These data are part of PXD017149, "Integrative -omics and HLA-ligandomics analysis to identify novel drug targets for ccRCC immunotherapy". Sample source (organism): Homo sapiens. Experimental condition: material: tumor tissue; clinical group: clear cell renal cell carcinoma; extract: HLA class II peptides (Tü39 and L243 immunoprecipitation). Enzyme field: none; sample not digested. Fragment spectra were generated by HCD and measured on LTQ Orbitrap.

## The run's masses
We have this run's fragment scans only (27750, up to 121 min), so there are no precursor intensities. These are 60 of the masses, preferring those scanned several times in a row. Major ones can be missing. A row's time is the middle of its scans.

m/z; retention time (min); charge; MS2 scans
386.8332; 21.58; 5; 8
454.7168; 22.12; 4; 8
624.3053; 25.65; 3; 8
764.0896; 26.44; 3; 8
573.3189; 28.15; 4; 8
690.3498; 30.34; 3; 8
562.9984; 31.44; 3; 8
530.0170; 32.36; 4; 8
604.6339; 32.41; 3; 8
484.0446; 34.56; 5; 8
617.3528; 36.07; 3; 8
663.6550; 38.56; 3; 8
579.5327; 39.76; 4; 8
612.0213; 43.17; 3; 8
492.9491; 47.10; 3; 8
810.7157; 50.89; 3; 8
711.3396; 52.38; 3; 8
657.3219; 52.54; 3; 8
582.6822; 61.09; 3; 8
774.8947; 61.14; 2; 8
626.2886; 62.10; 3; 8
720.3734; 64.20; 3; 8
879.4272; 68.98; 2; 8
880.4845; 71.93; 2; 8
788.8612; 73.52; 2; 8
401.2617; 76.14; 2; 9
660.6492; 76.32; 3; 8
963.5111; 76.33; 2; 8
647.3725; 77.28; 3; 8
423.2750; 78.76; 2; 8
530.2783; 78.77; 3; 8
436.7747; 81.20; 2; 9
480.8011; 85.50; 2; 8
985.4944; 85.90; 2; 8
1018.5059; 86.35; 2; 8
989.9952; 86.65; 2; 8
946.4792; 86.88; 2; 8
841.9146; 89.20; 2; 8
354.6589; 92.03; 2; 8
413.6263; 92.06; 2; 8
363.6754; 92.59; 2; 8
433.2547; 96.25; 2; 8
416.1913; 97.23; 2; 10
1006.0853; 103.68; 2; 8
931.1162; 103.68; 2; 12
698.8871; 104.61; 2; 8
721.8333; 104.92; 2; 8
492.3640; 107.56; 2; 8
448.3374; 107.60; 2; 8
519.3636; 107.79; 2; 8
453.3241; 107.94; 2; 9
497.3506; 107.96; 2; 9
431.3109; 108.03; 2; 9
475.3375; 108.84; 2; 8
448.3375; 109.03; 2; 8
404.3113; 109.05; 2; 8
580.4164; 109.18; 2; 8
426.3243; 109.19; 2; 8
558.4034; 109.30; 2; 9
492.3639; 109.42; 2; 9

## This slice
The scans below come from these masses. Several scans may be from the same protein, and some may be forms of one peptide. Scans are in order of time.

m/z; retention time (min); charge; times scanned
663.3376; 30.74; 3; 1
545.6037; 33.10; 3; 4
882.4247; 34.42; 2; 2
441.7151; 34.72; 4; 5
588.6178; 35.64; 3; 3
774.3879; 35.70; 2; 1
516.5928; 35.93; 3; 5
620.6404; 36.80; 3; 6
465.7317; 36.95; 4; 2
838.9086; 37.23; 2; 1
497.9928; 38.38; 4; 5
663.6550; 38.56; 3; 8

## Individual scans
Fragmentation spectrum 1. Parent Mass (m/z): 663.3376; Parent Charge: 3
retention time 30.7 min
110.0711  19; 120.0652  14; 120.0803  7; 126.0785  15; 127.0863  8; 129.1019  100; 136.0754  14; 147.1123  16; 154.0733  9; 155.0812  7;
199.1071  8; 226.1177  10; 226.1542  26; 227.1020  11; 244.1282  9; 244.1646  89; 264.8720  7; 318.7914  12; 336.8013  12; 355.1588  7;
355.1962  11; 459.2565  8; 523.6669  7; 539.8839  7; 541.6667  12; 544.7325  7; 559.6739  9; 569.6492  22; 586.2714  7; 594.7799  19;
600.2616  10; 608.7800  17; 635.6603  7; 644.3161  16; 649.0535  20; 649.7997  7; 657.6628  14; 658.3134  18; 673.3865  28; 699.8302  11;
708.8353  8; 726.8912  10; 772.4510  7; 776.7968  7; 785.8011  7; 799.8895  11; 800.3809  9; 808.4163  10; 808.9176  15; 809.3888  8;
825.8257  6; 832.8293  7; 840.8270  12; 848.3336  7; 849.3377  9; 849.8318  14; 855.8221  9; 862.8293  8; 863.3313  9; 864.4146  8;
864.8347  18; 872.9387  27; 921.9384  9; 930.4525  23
Peak identities:
| m/z | ion |
|---|---|
| 147.11 | y1 |
| 244.16 | y2 |
| 459.26 | y4 |
| 673.39 | y6 |
| 772.45 | y7 |
| 726.89 | y13²⁺ |
| 808.42 | y14²⁺ |
| 930.45 | y16²⁺ |
| 244.13 | b2 |
| 608.78 | b10²⁺ |
| 658.31 | b11²⁺ |
| 708.84 | b12²⁺ |
| 129.10 | y1-H2O |
| 226.15 | y2-H2O |
| 355.20 | y3-NH3 |
| 921.94 | y16-NH3²⁺ |
| 226.12 | b2-H2O |
| 227.10 | b2-NH3 |
| 355.16 | b3-H2O |
| 600.26 | b10-NH3²⁺ |
| 649.80 | b11-NH3²⁺ |
| 699.83 | b12-H2O²⁺ |
| 799.89 | b14-H2O²⁺ |
| 800.38 | b14-NH3²⁺ |
| 864.41 | b15-NH3²⁺ |
| 657.66 | precursor-NH3³⁺ |
| 110.07 | imm(H) |
| 136.08 | imm(Y) |
| 808.92 | y14²⁺ 13C |
Best hit: KDEYACRVNHVTLSQPK, very high
Protein: Beta-2-microglobulin (B2M, P61769)

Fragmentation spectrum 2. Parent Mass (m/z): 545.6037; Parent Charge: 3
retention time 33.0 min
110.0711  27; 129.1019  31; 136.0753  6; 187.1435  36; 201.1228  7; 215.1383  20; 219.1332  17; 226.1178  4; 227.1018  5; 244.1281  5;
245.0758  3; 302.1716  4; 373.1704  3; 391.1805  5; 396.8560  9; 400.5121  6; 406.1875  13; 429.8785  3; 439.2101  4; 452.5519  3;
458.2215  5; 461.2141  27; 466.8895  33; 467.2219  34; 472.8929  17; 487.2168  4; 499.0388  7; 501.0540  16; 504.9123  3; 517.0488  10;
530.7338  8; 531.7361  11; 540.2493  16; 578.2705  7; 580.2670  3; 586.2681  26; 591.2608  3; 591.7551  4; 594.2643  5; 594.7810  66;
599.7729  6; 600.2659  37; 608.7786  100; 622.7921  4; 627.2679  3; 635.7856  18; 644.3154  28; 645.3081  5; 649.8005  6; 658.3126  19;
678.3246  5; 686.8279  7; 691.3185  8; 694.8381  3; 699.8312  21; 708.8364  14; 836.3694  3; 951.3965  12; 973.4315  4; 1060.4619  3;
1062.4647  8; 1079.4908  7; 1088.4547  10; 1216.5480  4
Against scan 1, this peptide measures about 353.20 Da lighter. The peaks in common include scan 1's b2, b10²⁺, b11²⁺ and b12²⁺.
Peak identities:
| m/z | ion |
|---|---|
| 219.13 | y2 |
| 244.13 | b2 |
| 373.17 | b3 |
| 1079.49 | b9 |
| 540.25 | b9²⁺ |
| 1216.55 | b10 |
| 608.78 | b10²⁺ |
| 658.31 | b11²⁺ |
| 708.84 | b12²⁺ |
| 201.12 | y2-H2O |
| 302.17 | y3-H2O |
| 226.12 | b2-H2O |
| 227.10 | b2-NH3 |
| 1062.46 | b9-NH3 |
| 531.74 | b9-NH3²⁺ |
| 599.77 | b10-H2O²⁺ |
| 600.27 | b10-NH3²⁺ |
| 649.80 | b11-NH3²⁺ |
| 699.83 | b12-H2O²⁺ |
| 110.07 | imm(H) |
| 136.08 | imm(Y) |
Best hit: KDEYACRVNHVTLS, high
Protein: Beta-2-microglobulin (B2M, P61769)

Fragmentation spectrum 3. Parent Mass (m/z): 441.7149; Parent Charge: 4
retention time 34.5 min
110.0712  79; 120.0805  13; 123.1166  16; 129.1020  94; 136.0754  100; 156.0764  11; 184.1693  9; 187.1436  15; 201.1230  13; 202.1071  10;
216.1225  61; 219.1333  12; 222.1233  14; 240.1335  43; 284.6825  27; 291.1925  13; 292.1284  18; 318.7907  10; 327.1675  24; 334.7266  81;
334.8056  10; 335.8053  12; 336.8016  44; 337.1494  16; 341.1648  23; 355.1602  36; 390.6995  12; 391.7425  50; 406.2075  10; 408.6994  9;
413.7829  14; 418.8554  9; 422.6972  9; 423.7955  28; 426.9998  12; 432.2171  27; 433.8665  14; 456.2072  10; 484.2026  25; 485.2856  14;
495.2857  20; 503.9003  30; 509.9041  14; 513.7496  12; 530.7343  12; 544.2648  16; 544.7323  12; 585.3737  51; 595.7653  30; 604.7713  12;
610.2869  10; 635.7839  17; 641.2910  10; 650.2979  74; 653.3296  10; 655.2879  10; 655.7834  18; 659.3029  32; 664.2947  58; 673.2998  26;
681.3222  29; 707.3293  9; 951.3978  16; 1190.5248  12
Relative to scan 2, this peptide measures about 129.04 Da heavier. Shared peaks include that scan's y2. Moved by the same mass, divided by the ion's charge: scan 2's b9²⁺ to 604.77 (b10²⁺ here), b10²⁺ to 673.30 (b11²⁺ here).
Peak identities:
| m/z | ion |
|---|---|
| 219.13 | y2 |
| 604.77 | b10²⁺ |
| 673.30 | b11²⁺ |
| 201.12 | y2-H2O |
| 653.33 | y6-NH3 |
| 327.17 | y6-NH3²⁺ |
| 240.13 | b2-H2O |
| 355.16 | b3-H2O |
| 484.20 | b4-H2O |
| 1190.52 | b10-H2O |
| 595.77 | b10-H2O²⁺ |
| 664.29 | b11-H2O²⁺ |
| 110.07 | imm(H) |
| 136.08 | imm(Y) |
Best hit: EKDEYACRVNHVTLS, low
Protein: Beta-2-microglobulin (B2M, P61769), if the peptide is right

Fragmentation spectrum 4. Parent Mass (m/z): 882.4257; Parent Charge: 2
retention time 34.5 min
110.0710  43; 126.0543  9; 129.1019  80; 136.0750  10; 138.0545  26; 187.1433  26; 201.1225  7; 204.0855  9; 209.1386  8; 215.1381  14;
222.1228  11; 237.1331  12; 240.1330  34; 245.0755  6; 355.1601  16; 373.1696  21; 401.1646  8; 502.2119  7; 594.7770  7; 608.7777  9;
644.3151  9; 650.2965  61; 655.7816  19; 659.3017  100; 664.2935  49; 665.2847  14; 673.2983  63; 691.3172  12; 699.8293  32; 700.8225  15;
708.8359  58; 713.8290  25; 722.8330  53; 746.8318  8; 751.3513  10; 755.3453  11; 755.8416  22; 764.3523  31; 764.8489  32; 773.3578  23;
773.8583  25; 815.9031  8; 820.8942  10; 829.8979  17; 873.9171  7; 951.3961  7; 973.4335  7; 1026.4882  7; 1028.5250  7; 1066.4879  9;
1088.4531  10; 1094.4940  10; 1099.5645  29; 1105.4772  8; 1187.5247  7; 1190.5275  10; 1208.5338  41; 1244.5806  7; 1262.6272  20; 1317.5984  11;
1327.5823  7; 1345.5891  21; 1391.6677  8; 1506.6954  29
Against scan 2, the neutral mass is about 129.05 Da heavier. Shifted by that mass, divided by the ion's charge: scan 2's b2 to 373.17 (b3 here), b3 to 502.21 (b4 here), b9 to 1208.53 (b10 here), b10 to 1345.59 (b11 here), b10²⁺ to 673.30 (b11²⁺ here).
Peak identities:
| m/z | ion |
|---|---|
| 1028.53 | y9 |
| 1099.56 | y10 |
| 1262.63 | y11 |
| 1391.67 | y12 |
| 1506.70 | y13 |
| 373.17 | b3 |
| 502.21 | b4 |
| 1094.49 | b9 |
| 1208.53 | b10 |
| 1345.59 | b11 |
| 673.30 | b11²⁺ |
| 722.83 | b12²⁺ |
| 773.36 | b13²⁺ |
| 829.90 | b14²⁺ |
| 201.12 | y2-H2O |
| 240.13 | b2-H2O |
| 355.16 | b3-H2O |
| 1190.53 | b10-H2O |
| 1327.58 | b11-H2O |
| 664.29 | b11-H2O²⁺ |
| 713.83 | b12-H2O²⁺ |
| 764.35 | b13-H2O²⁺ |
| 764.85 | b13-NH3²⁺ |
| 820.89 | b14-H2O²⁺ |
| 1066.49 | a9 |
| 1317.60 | a11 |
| 187.14 | internal TL-CO |
| 209.14 | internal HV-CO |
| 215.14 | internal TL |
| 237.13 | internal HV |
| 245.08 | internal DE |
| 110.07 | imm(H) |
| 136.08 | imm(Y) |
| 773.86 | b13²⁺ 13C |
Best hit: EKDEYACRVNHVTLS, very high
Protein: Beta-2-microglobulin (B2M, P61769)

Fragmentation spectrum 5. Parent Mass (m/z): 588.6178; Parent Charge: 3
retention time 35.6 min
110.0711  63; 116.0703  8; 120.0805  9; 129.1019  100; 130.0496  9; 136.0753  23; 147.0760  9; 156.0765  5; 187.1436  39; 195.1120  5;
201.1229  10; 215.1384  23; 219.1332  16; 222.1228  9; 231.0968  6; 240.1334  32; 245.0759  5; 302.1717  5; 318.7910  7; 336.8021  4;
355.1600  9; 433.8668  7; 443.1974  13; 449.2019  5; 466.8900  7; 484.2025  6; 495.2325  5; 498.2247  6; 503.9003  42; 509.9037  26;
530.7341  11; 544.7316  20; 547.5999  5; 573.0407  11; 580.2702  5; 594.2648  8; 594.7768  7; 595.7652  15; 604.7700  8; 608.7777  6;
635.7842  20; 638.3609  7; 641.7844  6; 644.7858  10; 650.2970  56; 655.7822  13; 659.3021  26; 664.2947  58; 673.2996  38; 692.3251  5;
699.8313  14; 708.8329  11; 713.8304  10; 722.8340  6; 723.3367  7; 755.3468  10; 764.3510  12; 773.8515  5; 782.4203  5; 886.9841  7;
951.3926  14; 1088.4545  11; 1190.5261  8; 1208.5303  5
Same neutral mass as scan 4, in a different charge state. Shared peaks include that scan's b10, b11²⁺ and b12²⁺.
Peak identities:
| m/z | ion |
|---|---|
| 219.13 | y2 |
| 1208.53 | b10 |
| 604.77 | b10²⁺ |
| 673.30 | b11²⁺ |
| 722.83 | b12²⁺ |
| 201.12 | y2-H2O |
| 302.17 | y3-H2O |
| 240.13 | b2-H2O |
| 355.16 | b3-H2O |
| 484.20 | b4-H2O |
| 1190.53 | b10-H2O |
| 595.77 | b10-H2O²⁺ |
| 664.29 | b11-H2O²⁺ |
| 713.83 | b12-H2O²⁺ |
| 764.35 | b13-H2O²⁺ |
| 110.07 | imm(H) |
| 136.08 | imm(Y) |
| 723.34 | b12²⁺ 13C |
Best hit: EKDEYACRVNHVTLS, high
Protein: Beta-2-microglobulin (B2M, P61769)

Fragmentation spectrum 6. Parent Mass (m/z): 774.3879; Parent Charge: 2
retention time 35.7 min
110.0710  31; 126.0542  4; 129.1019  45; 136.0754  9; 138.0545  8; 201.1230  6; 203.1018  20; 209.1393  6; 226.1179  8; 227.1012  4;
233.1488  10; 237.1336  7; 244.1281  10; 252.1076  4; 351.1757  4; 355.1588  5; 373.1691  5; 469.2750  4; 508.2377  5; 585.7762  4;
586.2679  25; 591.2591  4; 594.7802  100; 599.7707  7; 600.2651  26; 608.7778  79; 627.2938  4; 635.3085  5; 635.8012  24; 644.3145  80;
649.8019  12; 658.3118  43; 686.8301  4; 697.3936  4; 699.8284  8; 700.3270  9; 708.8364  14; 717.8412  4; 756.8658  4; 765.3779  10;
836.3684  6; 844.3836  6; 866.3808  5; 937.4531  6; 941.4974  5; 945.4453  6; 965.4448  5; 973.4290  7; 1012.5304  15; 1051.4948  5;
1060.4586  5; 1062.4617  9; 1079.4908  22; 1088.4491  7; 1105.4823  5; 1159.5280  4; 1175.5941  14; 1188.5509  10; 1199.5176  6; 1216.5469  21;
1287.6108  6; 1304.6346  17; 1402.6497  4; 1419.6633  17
Relative to scan 2, this peptide measures about 87.03 Da lighter. Shared peaks include that scan's b2, b3, b9, b10, b10²⁺, b11²⁺ and b12²⁺.
Peak identities:
| m/z | ion |
|---|---|
| 233.15 | y2 |
| 469.28 | y4 |
| 941.50 | y8 |
| 1012.53 | y9 |
| 1175.59 | y10 |
| 1304.63 | y11 |
| 1419.66 | y12 |
| 244.13 | b2 |
| 373.17 | b3 |
| 866.38 | b7 |
| 965.44 | b8 |
| 1079.49 | b9 |
| 1216.55 | b10 |
| 608.78 | b10²⁺ |
| 658.31 | b11²⁺ |
| 708.84 | b12²⁺ |
| 1287.61 | y11-NH3 |
| 644.31 | y11-NH3²⁺ |
| 226.12 | b2-H2O |
| 227.10 | b2-NH3 |
| 355.16 | b3-H2O |
| 1062.46 | b9-NH3 |
| 1199.52 | b10-NH3 |
| 599.77 | b10-H2O²⁺ |
| 600.27 | b10-NH3²⁺ |
| 649.80 | b11-NH3²⁺ |
| 699.83 | b12-H2O²⁺ |
| 700.33 | b12-NH3²⁺ |
| 937.45 | a8 |
| 1051.49 | a9 |
| 1188.55 | a10 |
| 765.38 | precursor-H2O²⁺ |
| 201.12 | internal VT |
| 209.14 | internal HV-CO |
| 237.13 | internal HV |
| 252.11 | internal NH |
| 351.18 | internal VNH |
| 110.07 | imm(H) |
| 136.08 | imm(Y) |
Best hit: KDEYACRVNHVTL, very high
Protein: Beta-2-microglobulin (B2M, P61769)

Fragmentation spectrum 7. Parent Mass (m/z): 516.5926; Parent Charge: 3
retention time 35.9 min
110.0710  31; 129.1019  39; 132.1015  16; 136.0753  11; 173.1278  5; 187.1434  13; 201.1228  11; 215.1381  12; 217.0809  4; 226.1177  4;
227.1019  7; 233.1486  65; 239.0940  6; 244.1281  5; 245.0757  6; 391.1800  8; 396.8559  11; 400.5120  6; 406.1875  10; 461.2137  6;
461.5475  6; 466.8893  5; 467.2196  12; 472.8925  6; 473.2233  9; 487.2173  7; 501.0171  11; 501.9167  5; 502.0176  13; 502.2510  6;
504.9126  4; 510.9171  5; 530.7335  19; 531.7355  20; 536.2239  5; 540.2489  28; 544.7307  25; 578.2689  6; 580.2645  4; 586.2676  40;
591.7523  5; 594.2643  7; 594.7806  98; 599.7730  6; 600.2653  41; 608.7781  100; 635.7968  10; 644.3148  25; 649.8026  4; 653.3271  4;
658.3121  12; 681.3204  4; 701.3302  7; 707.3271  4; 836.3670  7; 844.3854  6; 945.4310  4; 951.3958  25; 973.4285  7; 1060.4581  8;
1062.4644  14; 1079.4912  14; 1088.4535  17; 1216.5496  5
The same neutral mass as scan 6, in a different charge state and at about the same time. Shared peaks include that scan's b2, b9, b10, b10²⁺, b11²⁺ and y2.
Peak identities:
| m/z | ion |
|---|---|
| 132.10 | y1 |
| 233.15 | y2 |
| 244.13 | b2 |
| 1079.49 | b9 |
| 540.25 | b9²⁺ |
| 1216.55 | b10 |
| 608.78 | b10²⁺ |
| 658.31 | b11²⁺ |
| 215.14 | y2-H2O |
| 644.31 | y11-NH3²⁺ |
| 701.33 | y12-H2O²⁺ |
| 226.12 | b2-H2O |
| 227.10 | b2-NH3 |
| 1062.46 | b9-NH3 |
| 531.74 | b9-NH3²⁺ |
| 599.77 | b10-H2O²⁺ |
| 600.27 | b10-NH3²⁺ |
| 649.80 | b11-NH3²⁺ |
| 510.92 | precursor-NH3³⁺ |
| 173.13 | internal VT-CO |
| 201.12 | internal VT |
| 217.08 | internal DE-CO |
| 245.08 | internal DE |
| 110.07 | imm(H) |
| 136.08 | imm(Y) |
Best hit: KDEYACRVNHVTL, high
Protein: Beta-2-microglobulin (B2M, P61769)

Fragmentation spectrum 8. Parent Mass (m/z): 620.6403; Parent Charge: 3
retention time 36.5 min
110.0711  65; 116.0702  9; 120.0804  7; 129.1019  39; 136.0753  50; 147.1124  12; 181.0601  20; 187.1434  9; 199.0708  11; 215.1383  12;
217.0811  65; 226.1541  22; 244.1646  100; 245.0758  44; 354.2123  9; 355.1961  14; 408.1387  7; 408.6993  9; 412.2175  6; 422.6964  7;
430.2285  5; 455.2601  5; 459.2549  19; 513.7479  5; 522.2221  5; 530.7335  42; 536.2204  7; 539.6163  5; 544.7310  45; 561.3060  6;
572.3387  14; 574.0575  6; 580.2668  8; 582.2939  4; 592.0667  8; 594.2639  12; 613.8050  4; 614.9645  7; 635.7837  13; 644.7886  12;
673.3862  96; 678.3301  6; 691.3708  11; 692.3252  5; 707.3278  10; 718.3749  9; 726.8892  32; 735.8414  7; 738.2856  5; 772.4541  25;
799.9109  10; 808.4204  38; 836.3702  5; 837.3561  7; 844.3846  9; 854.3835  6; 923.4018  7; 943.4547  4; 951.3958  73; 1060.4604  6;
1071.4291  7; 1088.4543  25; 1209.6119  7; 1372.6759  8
Against scan 1, this peptide measures about 128.09 Da lighter. Shared peaks include scan 1's y1, y2, y4, y6, y7, y13²⁺ and y14²⁺. Shifted by that mass, divided by the ion's charge: scan 1's b10²⁺ to 544.73 (b9²⁺ here), b11²⁺ to 594.26 (b10²⁺ here), b12²⁺ to 644.79 (b11²⁺ here).
Peak identities:
| m/z | ion |
|---|---|
| 147.11 | y1 |
| 244.16 | y2 |
| 459.25 | y4 |
| 572.34 | y5 |
| 673.39 | y6 |
| 772.45 | y7 |
| 455.26 | y8²⁺ |
| 691.37 | y12²⁺ |
| 726.89 | y13²⁺ |
| 808.42 | y14²⁺ |
| 582.29 | y15³⁺ |
| 245.08 | b2 |
| 408.14 | b3 |
| 738.29 | b6 |
| 837.36 | b7 |
| 951.40 | b8 |
| 1088.45 | b9 |
| 544.73 | b9²⁺ |
| 594.26 | b10²⁺ |
| 644.79 | b11²⁺ |
| 129.10 | y1-H2O |
| 226.15 | y2-H2O |
| 354.21 | y3-H2O |
| 355.20 | y3-NH3 |
| 718.37 | y13-NH3²⁺ |
| 799.91 | y14-NH3²⁺ |
| 1071.43 | b9-NH3 |
| 536.22 | b9-NH3²⁺ |
| 635.78 | b11-H2O²⁺ |
| 692.33 | b12-H2O²⁺ |
| 735.84 | b13-H2O²⁺ |
| 217.08 | a2 |
| 923.40 | a8 |
| 1060.46 | a9 |
| 614.96 | precursor-NH3³⁺ |
| 187.14 | internal TL-CO |
| 215.14 | internal TL |
| 430.23 | internal TLSQ |
| 110.07 | imm(H) |
| 136.08 | imm(Y) |
Best hit: DEYACRVNHVTLSQPK, very high
Protein: Beta-2-microglobulin (B2M, P61769)

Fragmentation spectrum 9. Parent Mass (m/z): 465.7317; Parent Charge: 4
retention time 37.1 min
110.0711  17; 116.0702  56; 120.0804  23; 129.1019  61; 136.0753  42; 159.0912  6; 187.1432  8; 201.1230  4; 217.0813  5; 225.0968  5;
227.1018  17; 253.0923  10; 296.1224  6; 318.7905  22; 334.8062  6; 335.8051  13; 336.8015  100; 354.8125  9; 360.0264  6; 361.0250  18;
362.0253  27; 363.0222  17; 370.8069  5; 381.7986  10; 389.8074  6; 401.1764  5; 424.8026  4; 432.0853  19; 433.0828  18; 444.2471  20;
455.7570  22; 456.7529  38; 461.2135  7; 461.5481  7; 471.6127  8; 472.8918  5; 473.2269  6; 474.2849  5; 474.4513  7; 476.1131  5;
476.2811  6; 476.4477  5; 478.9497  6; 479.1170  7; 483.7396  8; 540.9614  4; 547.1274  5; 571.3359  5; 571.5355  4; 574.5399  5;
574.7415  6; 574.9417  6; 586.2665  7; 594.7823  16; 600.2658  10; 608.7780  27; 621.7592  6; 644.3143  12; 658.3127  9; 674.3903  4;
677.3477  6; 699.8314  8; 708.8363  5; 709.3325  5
Relative to scan 1, the neutral mass is about 128.09 Da lighter. Recurring here: scan 1's b10²⁺, b11²⁺ and b12²⁺. Shifted by that mass: that scan's y2 to 116.07 (y1 here).
Peak identities:
| m/z | ion |
|---|---|
| 116.07 | y1 |
| 444.25 | y4 |
| 608.78 | b10²⁺ |
| 658.31 | b11²⁺ |
| 708.84 | b12²⁺ |
| 472.89 | b12³⁺ |
| 227.10 | b2-NH3 |
| 600.27 | b10-NH3²⁺ |
| 699.83 | b12-H2O²⁺ |
| 473.23 | internal CRVN |
| 110.07 | imm(H) |
| 136.08 | imm(Y) |
| 709.33 | b12²⁺ 13C |
Best hit: KDEYACRVNHVTLSQP, high
Protein: Beta-2-microglobulin (B2M, P61769)

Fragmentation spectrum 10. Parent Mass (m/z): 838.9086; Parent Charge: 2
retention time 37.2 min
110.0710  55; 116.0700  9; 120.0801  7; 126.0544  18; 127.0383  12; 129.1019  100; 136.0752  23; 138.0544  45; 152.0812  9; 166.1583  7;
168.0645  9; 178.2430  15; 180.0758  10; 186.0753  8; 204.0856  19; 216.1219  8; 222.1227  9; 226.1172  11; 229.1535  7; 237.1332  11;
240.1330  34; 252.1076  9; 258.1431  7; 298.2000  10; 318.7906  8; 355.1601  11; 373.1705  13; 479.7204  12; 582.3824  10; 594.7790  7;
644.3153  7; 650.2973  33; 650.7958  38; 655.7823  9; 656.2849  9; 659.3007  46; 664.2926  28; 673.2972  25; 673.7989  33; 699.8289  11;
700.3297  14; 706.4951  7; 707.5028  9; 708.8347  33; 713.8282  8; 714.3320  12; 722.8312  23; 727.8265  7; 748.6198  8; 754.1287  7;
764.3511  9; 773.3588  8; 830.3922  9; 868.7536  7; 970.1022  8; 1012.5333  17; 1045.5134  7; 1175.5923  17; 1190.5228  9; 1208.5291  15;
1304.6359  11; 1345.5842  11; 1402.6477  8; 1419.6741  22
Compared with scan 5, this peptide measures about 87.03 Da lighter. Shared peaks include that scan's b10, b11²⁺ and b12²⁺.
Peak identities:
| m/z | ion |
|---|---|
| 1012.53 | y9 |
| 1175.59 | y10 |
| 1304.64 | y11 |
| 258.14 | b2 |
| 373.17 | b3 |
| 1208.53 | b10 |
| 1345.58 | b11 |
| 673.30 | b11²⁺ |
| 722.83 | b12²⁺ |
| 773.36 | b13²⁺ |
| 240.13 | b2-H2O |
| 355.16 | b3-H2O |
| 1190.52 | b10-H2O |
| 664.29 | b11-H2O²⁺ |
| 713.83 | b12-H2O²⁺ |
| 764.35 | b13-H2O²⁺ |
| 830.39 | precursor-NH3²⁺ |
| 110.07 | imm(H) |
| 136.08 | imm(Y) |
| 673.80 | b11²⁺ 13C |
| 714.33 | b12-H2O²⁺ 13C |
Best hit: EKDEYACRVNHVTL, very high
Protein: Beta-2-microglobulin (B2M, P61769)

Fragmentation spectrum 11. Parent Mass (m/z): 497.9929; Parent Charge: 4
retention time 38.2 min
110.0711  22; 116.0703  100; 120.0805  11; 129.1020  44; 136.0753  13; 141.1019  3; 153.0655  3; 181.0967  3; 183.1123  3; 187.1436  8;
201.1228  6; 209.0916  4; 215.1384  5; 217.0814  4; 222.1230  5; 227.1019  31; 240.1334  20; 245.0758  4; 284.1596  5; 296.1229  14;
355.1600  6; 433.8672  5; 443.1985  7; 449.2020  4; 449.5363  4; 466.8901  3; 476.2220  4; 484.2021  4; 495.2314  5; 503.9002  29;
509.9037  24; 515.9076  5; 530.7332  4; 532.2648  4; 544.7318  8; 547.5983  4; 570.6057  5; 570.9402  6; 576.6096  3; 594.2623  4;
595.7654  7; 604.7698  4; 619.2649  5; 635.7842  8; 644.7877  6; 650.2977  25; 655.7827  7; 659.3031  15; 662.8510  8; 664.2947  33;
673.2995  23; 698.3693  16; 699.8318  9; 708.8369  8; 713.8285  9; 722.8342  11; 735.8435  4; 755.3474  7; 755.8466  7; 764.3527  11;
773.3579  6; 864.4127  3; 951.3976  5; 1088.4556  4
Relative to scan 9, the neutral mass is about 129.04 Da heavier. Recurring here: that scan's y1. Moved by the same mass, divided by the ion's charge: scan 9's b10²⁺ to 673.30 (b11²⁺ here), b11²⁺ to 722.83 (b12²⁺ here), b12²⁺ to 773.36 (b13²⁺ here), b12³⁺ to 515.91 (b13³⁺ here).
Peak identities:
| m/z | ion |
|---|---|
| 116.07 | y1 |
| 604.77 | b10²⁺ |
| 673.30 | b11²⁺ |
| 449.20 | b11³⁺ |
| 722.83 | b12²⁺ |
| 773.36 | b13²⁺ |
| 515.91 | b13³⁺ |
| 227.10 | y2-NH3 |
| 240.13 | b2-H2O |
| 355.16 | b3-H2O |
| 484.20 | b4-H2O |
| 595.77 | b10-H2O²⁺ |
| 664.29 | b11-H2O²⁺ |
| 713.83 | b12-H2O²⁺ |
| 764.35 | b13-H2O²⁺ |
| 864.41 | b15-H2O²⁺ |
| 183.11 | internal VT-H2O |
| 187.14 | internal TL-CO |
| 201.12 | internal VT |
| 215.14 | internal TL |
| 217.08 | internal DE-CO |
| 245.08 | internal DE |
| 110.07 | imm(H) |
| 136.08 | imm(Y) |
| 449.54 | b11³⁺ 13C |
Best hit: EKDEYACRVNHVTLSQP, high
Protein: Beta-2-microglobulin (B2M, P61769)

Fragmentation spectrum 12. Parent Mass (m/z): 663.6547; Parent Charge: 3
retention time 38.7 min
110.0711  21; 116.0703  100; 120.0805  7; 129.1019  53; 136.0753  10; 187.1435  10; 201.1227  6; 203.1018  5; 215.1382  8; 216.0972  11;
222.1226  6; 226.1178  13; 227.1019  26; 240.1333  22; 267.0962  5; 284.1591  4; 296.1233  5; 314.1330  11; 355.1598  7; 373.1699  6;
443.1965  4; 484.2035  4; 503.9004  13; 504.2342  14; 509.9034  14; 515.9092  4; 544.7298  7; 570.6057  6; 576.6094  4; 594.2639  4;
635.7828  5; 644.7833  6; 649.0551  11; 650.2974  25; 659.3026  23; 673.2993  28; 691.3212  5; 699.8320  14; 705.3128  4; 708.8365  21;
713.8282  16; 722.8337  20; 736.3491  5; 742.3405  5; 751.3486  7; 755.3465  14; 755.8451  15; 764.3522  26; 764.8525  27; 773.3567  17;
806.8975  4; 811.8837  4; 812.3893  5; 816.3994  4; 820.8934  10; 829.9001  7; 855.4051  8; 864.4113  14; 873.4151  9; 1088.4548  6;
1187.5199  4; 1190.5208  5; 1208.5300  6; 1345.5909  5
The same neutral mass as scan 11, at another charge and at about the same time. Shared peaks include that scan's b11²⁺, b12²⁺, b13²⁺ and y1.
Peak identities:
| m/z | ion |
|---|---|
| 116.07 | y1 |
| 373.17 | b3 |
| 1208.53 | b10 |
| 1345.59 | b11 |
| 673.30 | b11²⁺ |
| 722.83 | b12²⁺ |
| 773.36 | b13²⁺ |
| 829.90 | b14²⁺ |
| 873.42 | b15²⁺ |
| 226.12 | y2-H2O |
| 227.10 | y2-NH3 |
| 314.13 | y3-NH3 |
| 240.13 | b2-H2O |
| 355.16 | b3-H2O |
| 484.20 | b4-H2O |
| 1190.52 | b10-H2O |
| 713.83 | b12-H2O²⁺ |
| 764.35 | b13-H2O²⁺ |
| 820.89 | b14-H2O²⁺ |
| 864.41 | b15-H2O²⁺ |
| 187.14 | internal TL-CO |
| 201.12 | internal VT |
| 215.14 | internal TL |
| 216.10 | internal SQ |
| 110.07 | imm(H) |
| 136.08 | imm(Y) |
| 764.85 | b13-H2O²⁺ 13C |
Best hit: EKDEYACRVNHVTLSQP, very high
Protein: Beta-2-microglobulin (B2M, P61769)

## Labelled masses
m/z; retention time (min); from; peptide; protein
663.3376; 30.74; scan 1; KDEYACRVNHVTLSQPK; B2M
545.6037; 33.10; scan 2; KDEYACRVNHVTLS; B2M
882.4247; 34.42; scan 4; EKDEYACRVNHVTLS; B2M
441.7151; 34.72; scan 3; EKDEYACRVNHVTLS (uncertain); B2M, if the peptide is right
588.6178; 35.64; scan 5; EKDEYACRVNHVTLS; B2M
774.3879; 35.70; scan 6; KDEYACRVNHVTL; B2M
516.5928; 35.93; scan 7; KDEYACRVNHVTL; B2M
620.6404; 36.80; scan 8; DEYACRVNHVTLSQPK; B2M
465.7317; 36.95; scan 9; KDEYACRVNHVTLSQP; B2M
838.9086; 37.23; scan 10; EKDEYACRVNHVTL; B2M
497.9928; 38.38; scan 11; EKDEYACRVNHVTLSQP; B2M
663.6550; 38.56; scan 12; EKDEYACRVNHVTLSQP; B2M

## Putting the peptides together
- Scans 1, 2, 4, 5, 6, 7, 8, 9, 10, 11 and 12: 8 peptides of Beta-2-microglobulin (B2M, P61769). These scans cover residues 94-111 of its 119 residues. Scan 3 may belong here too.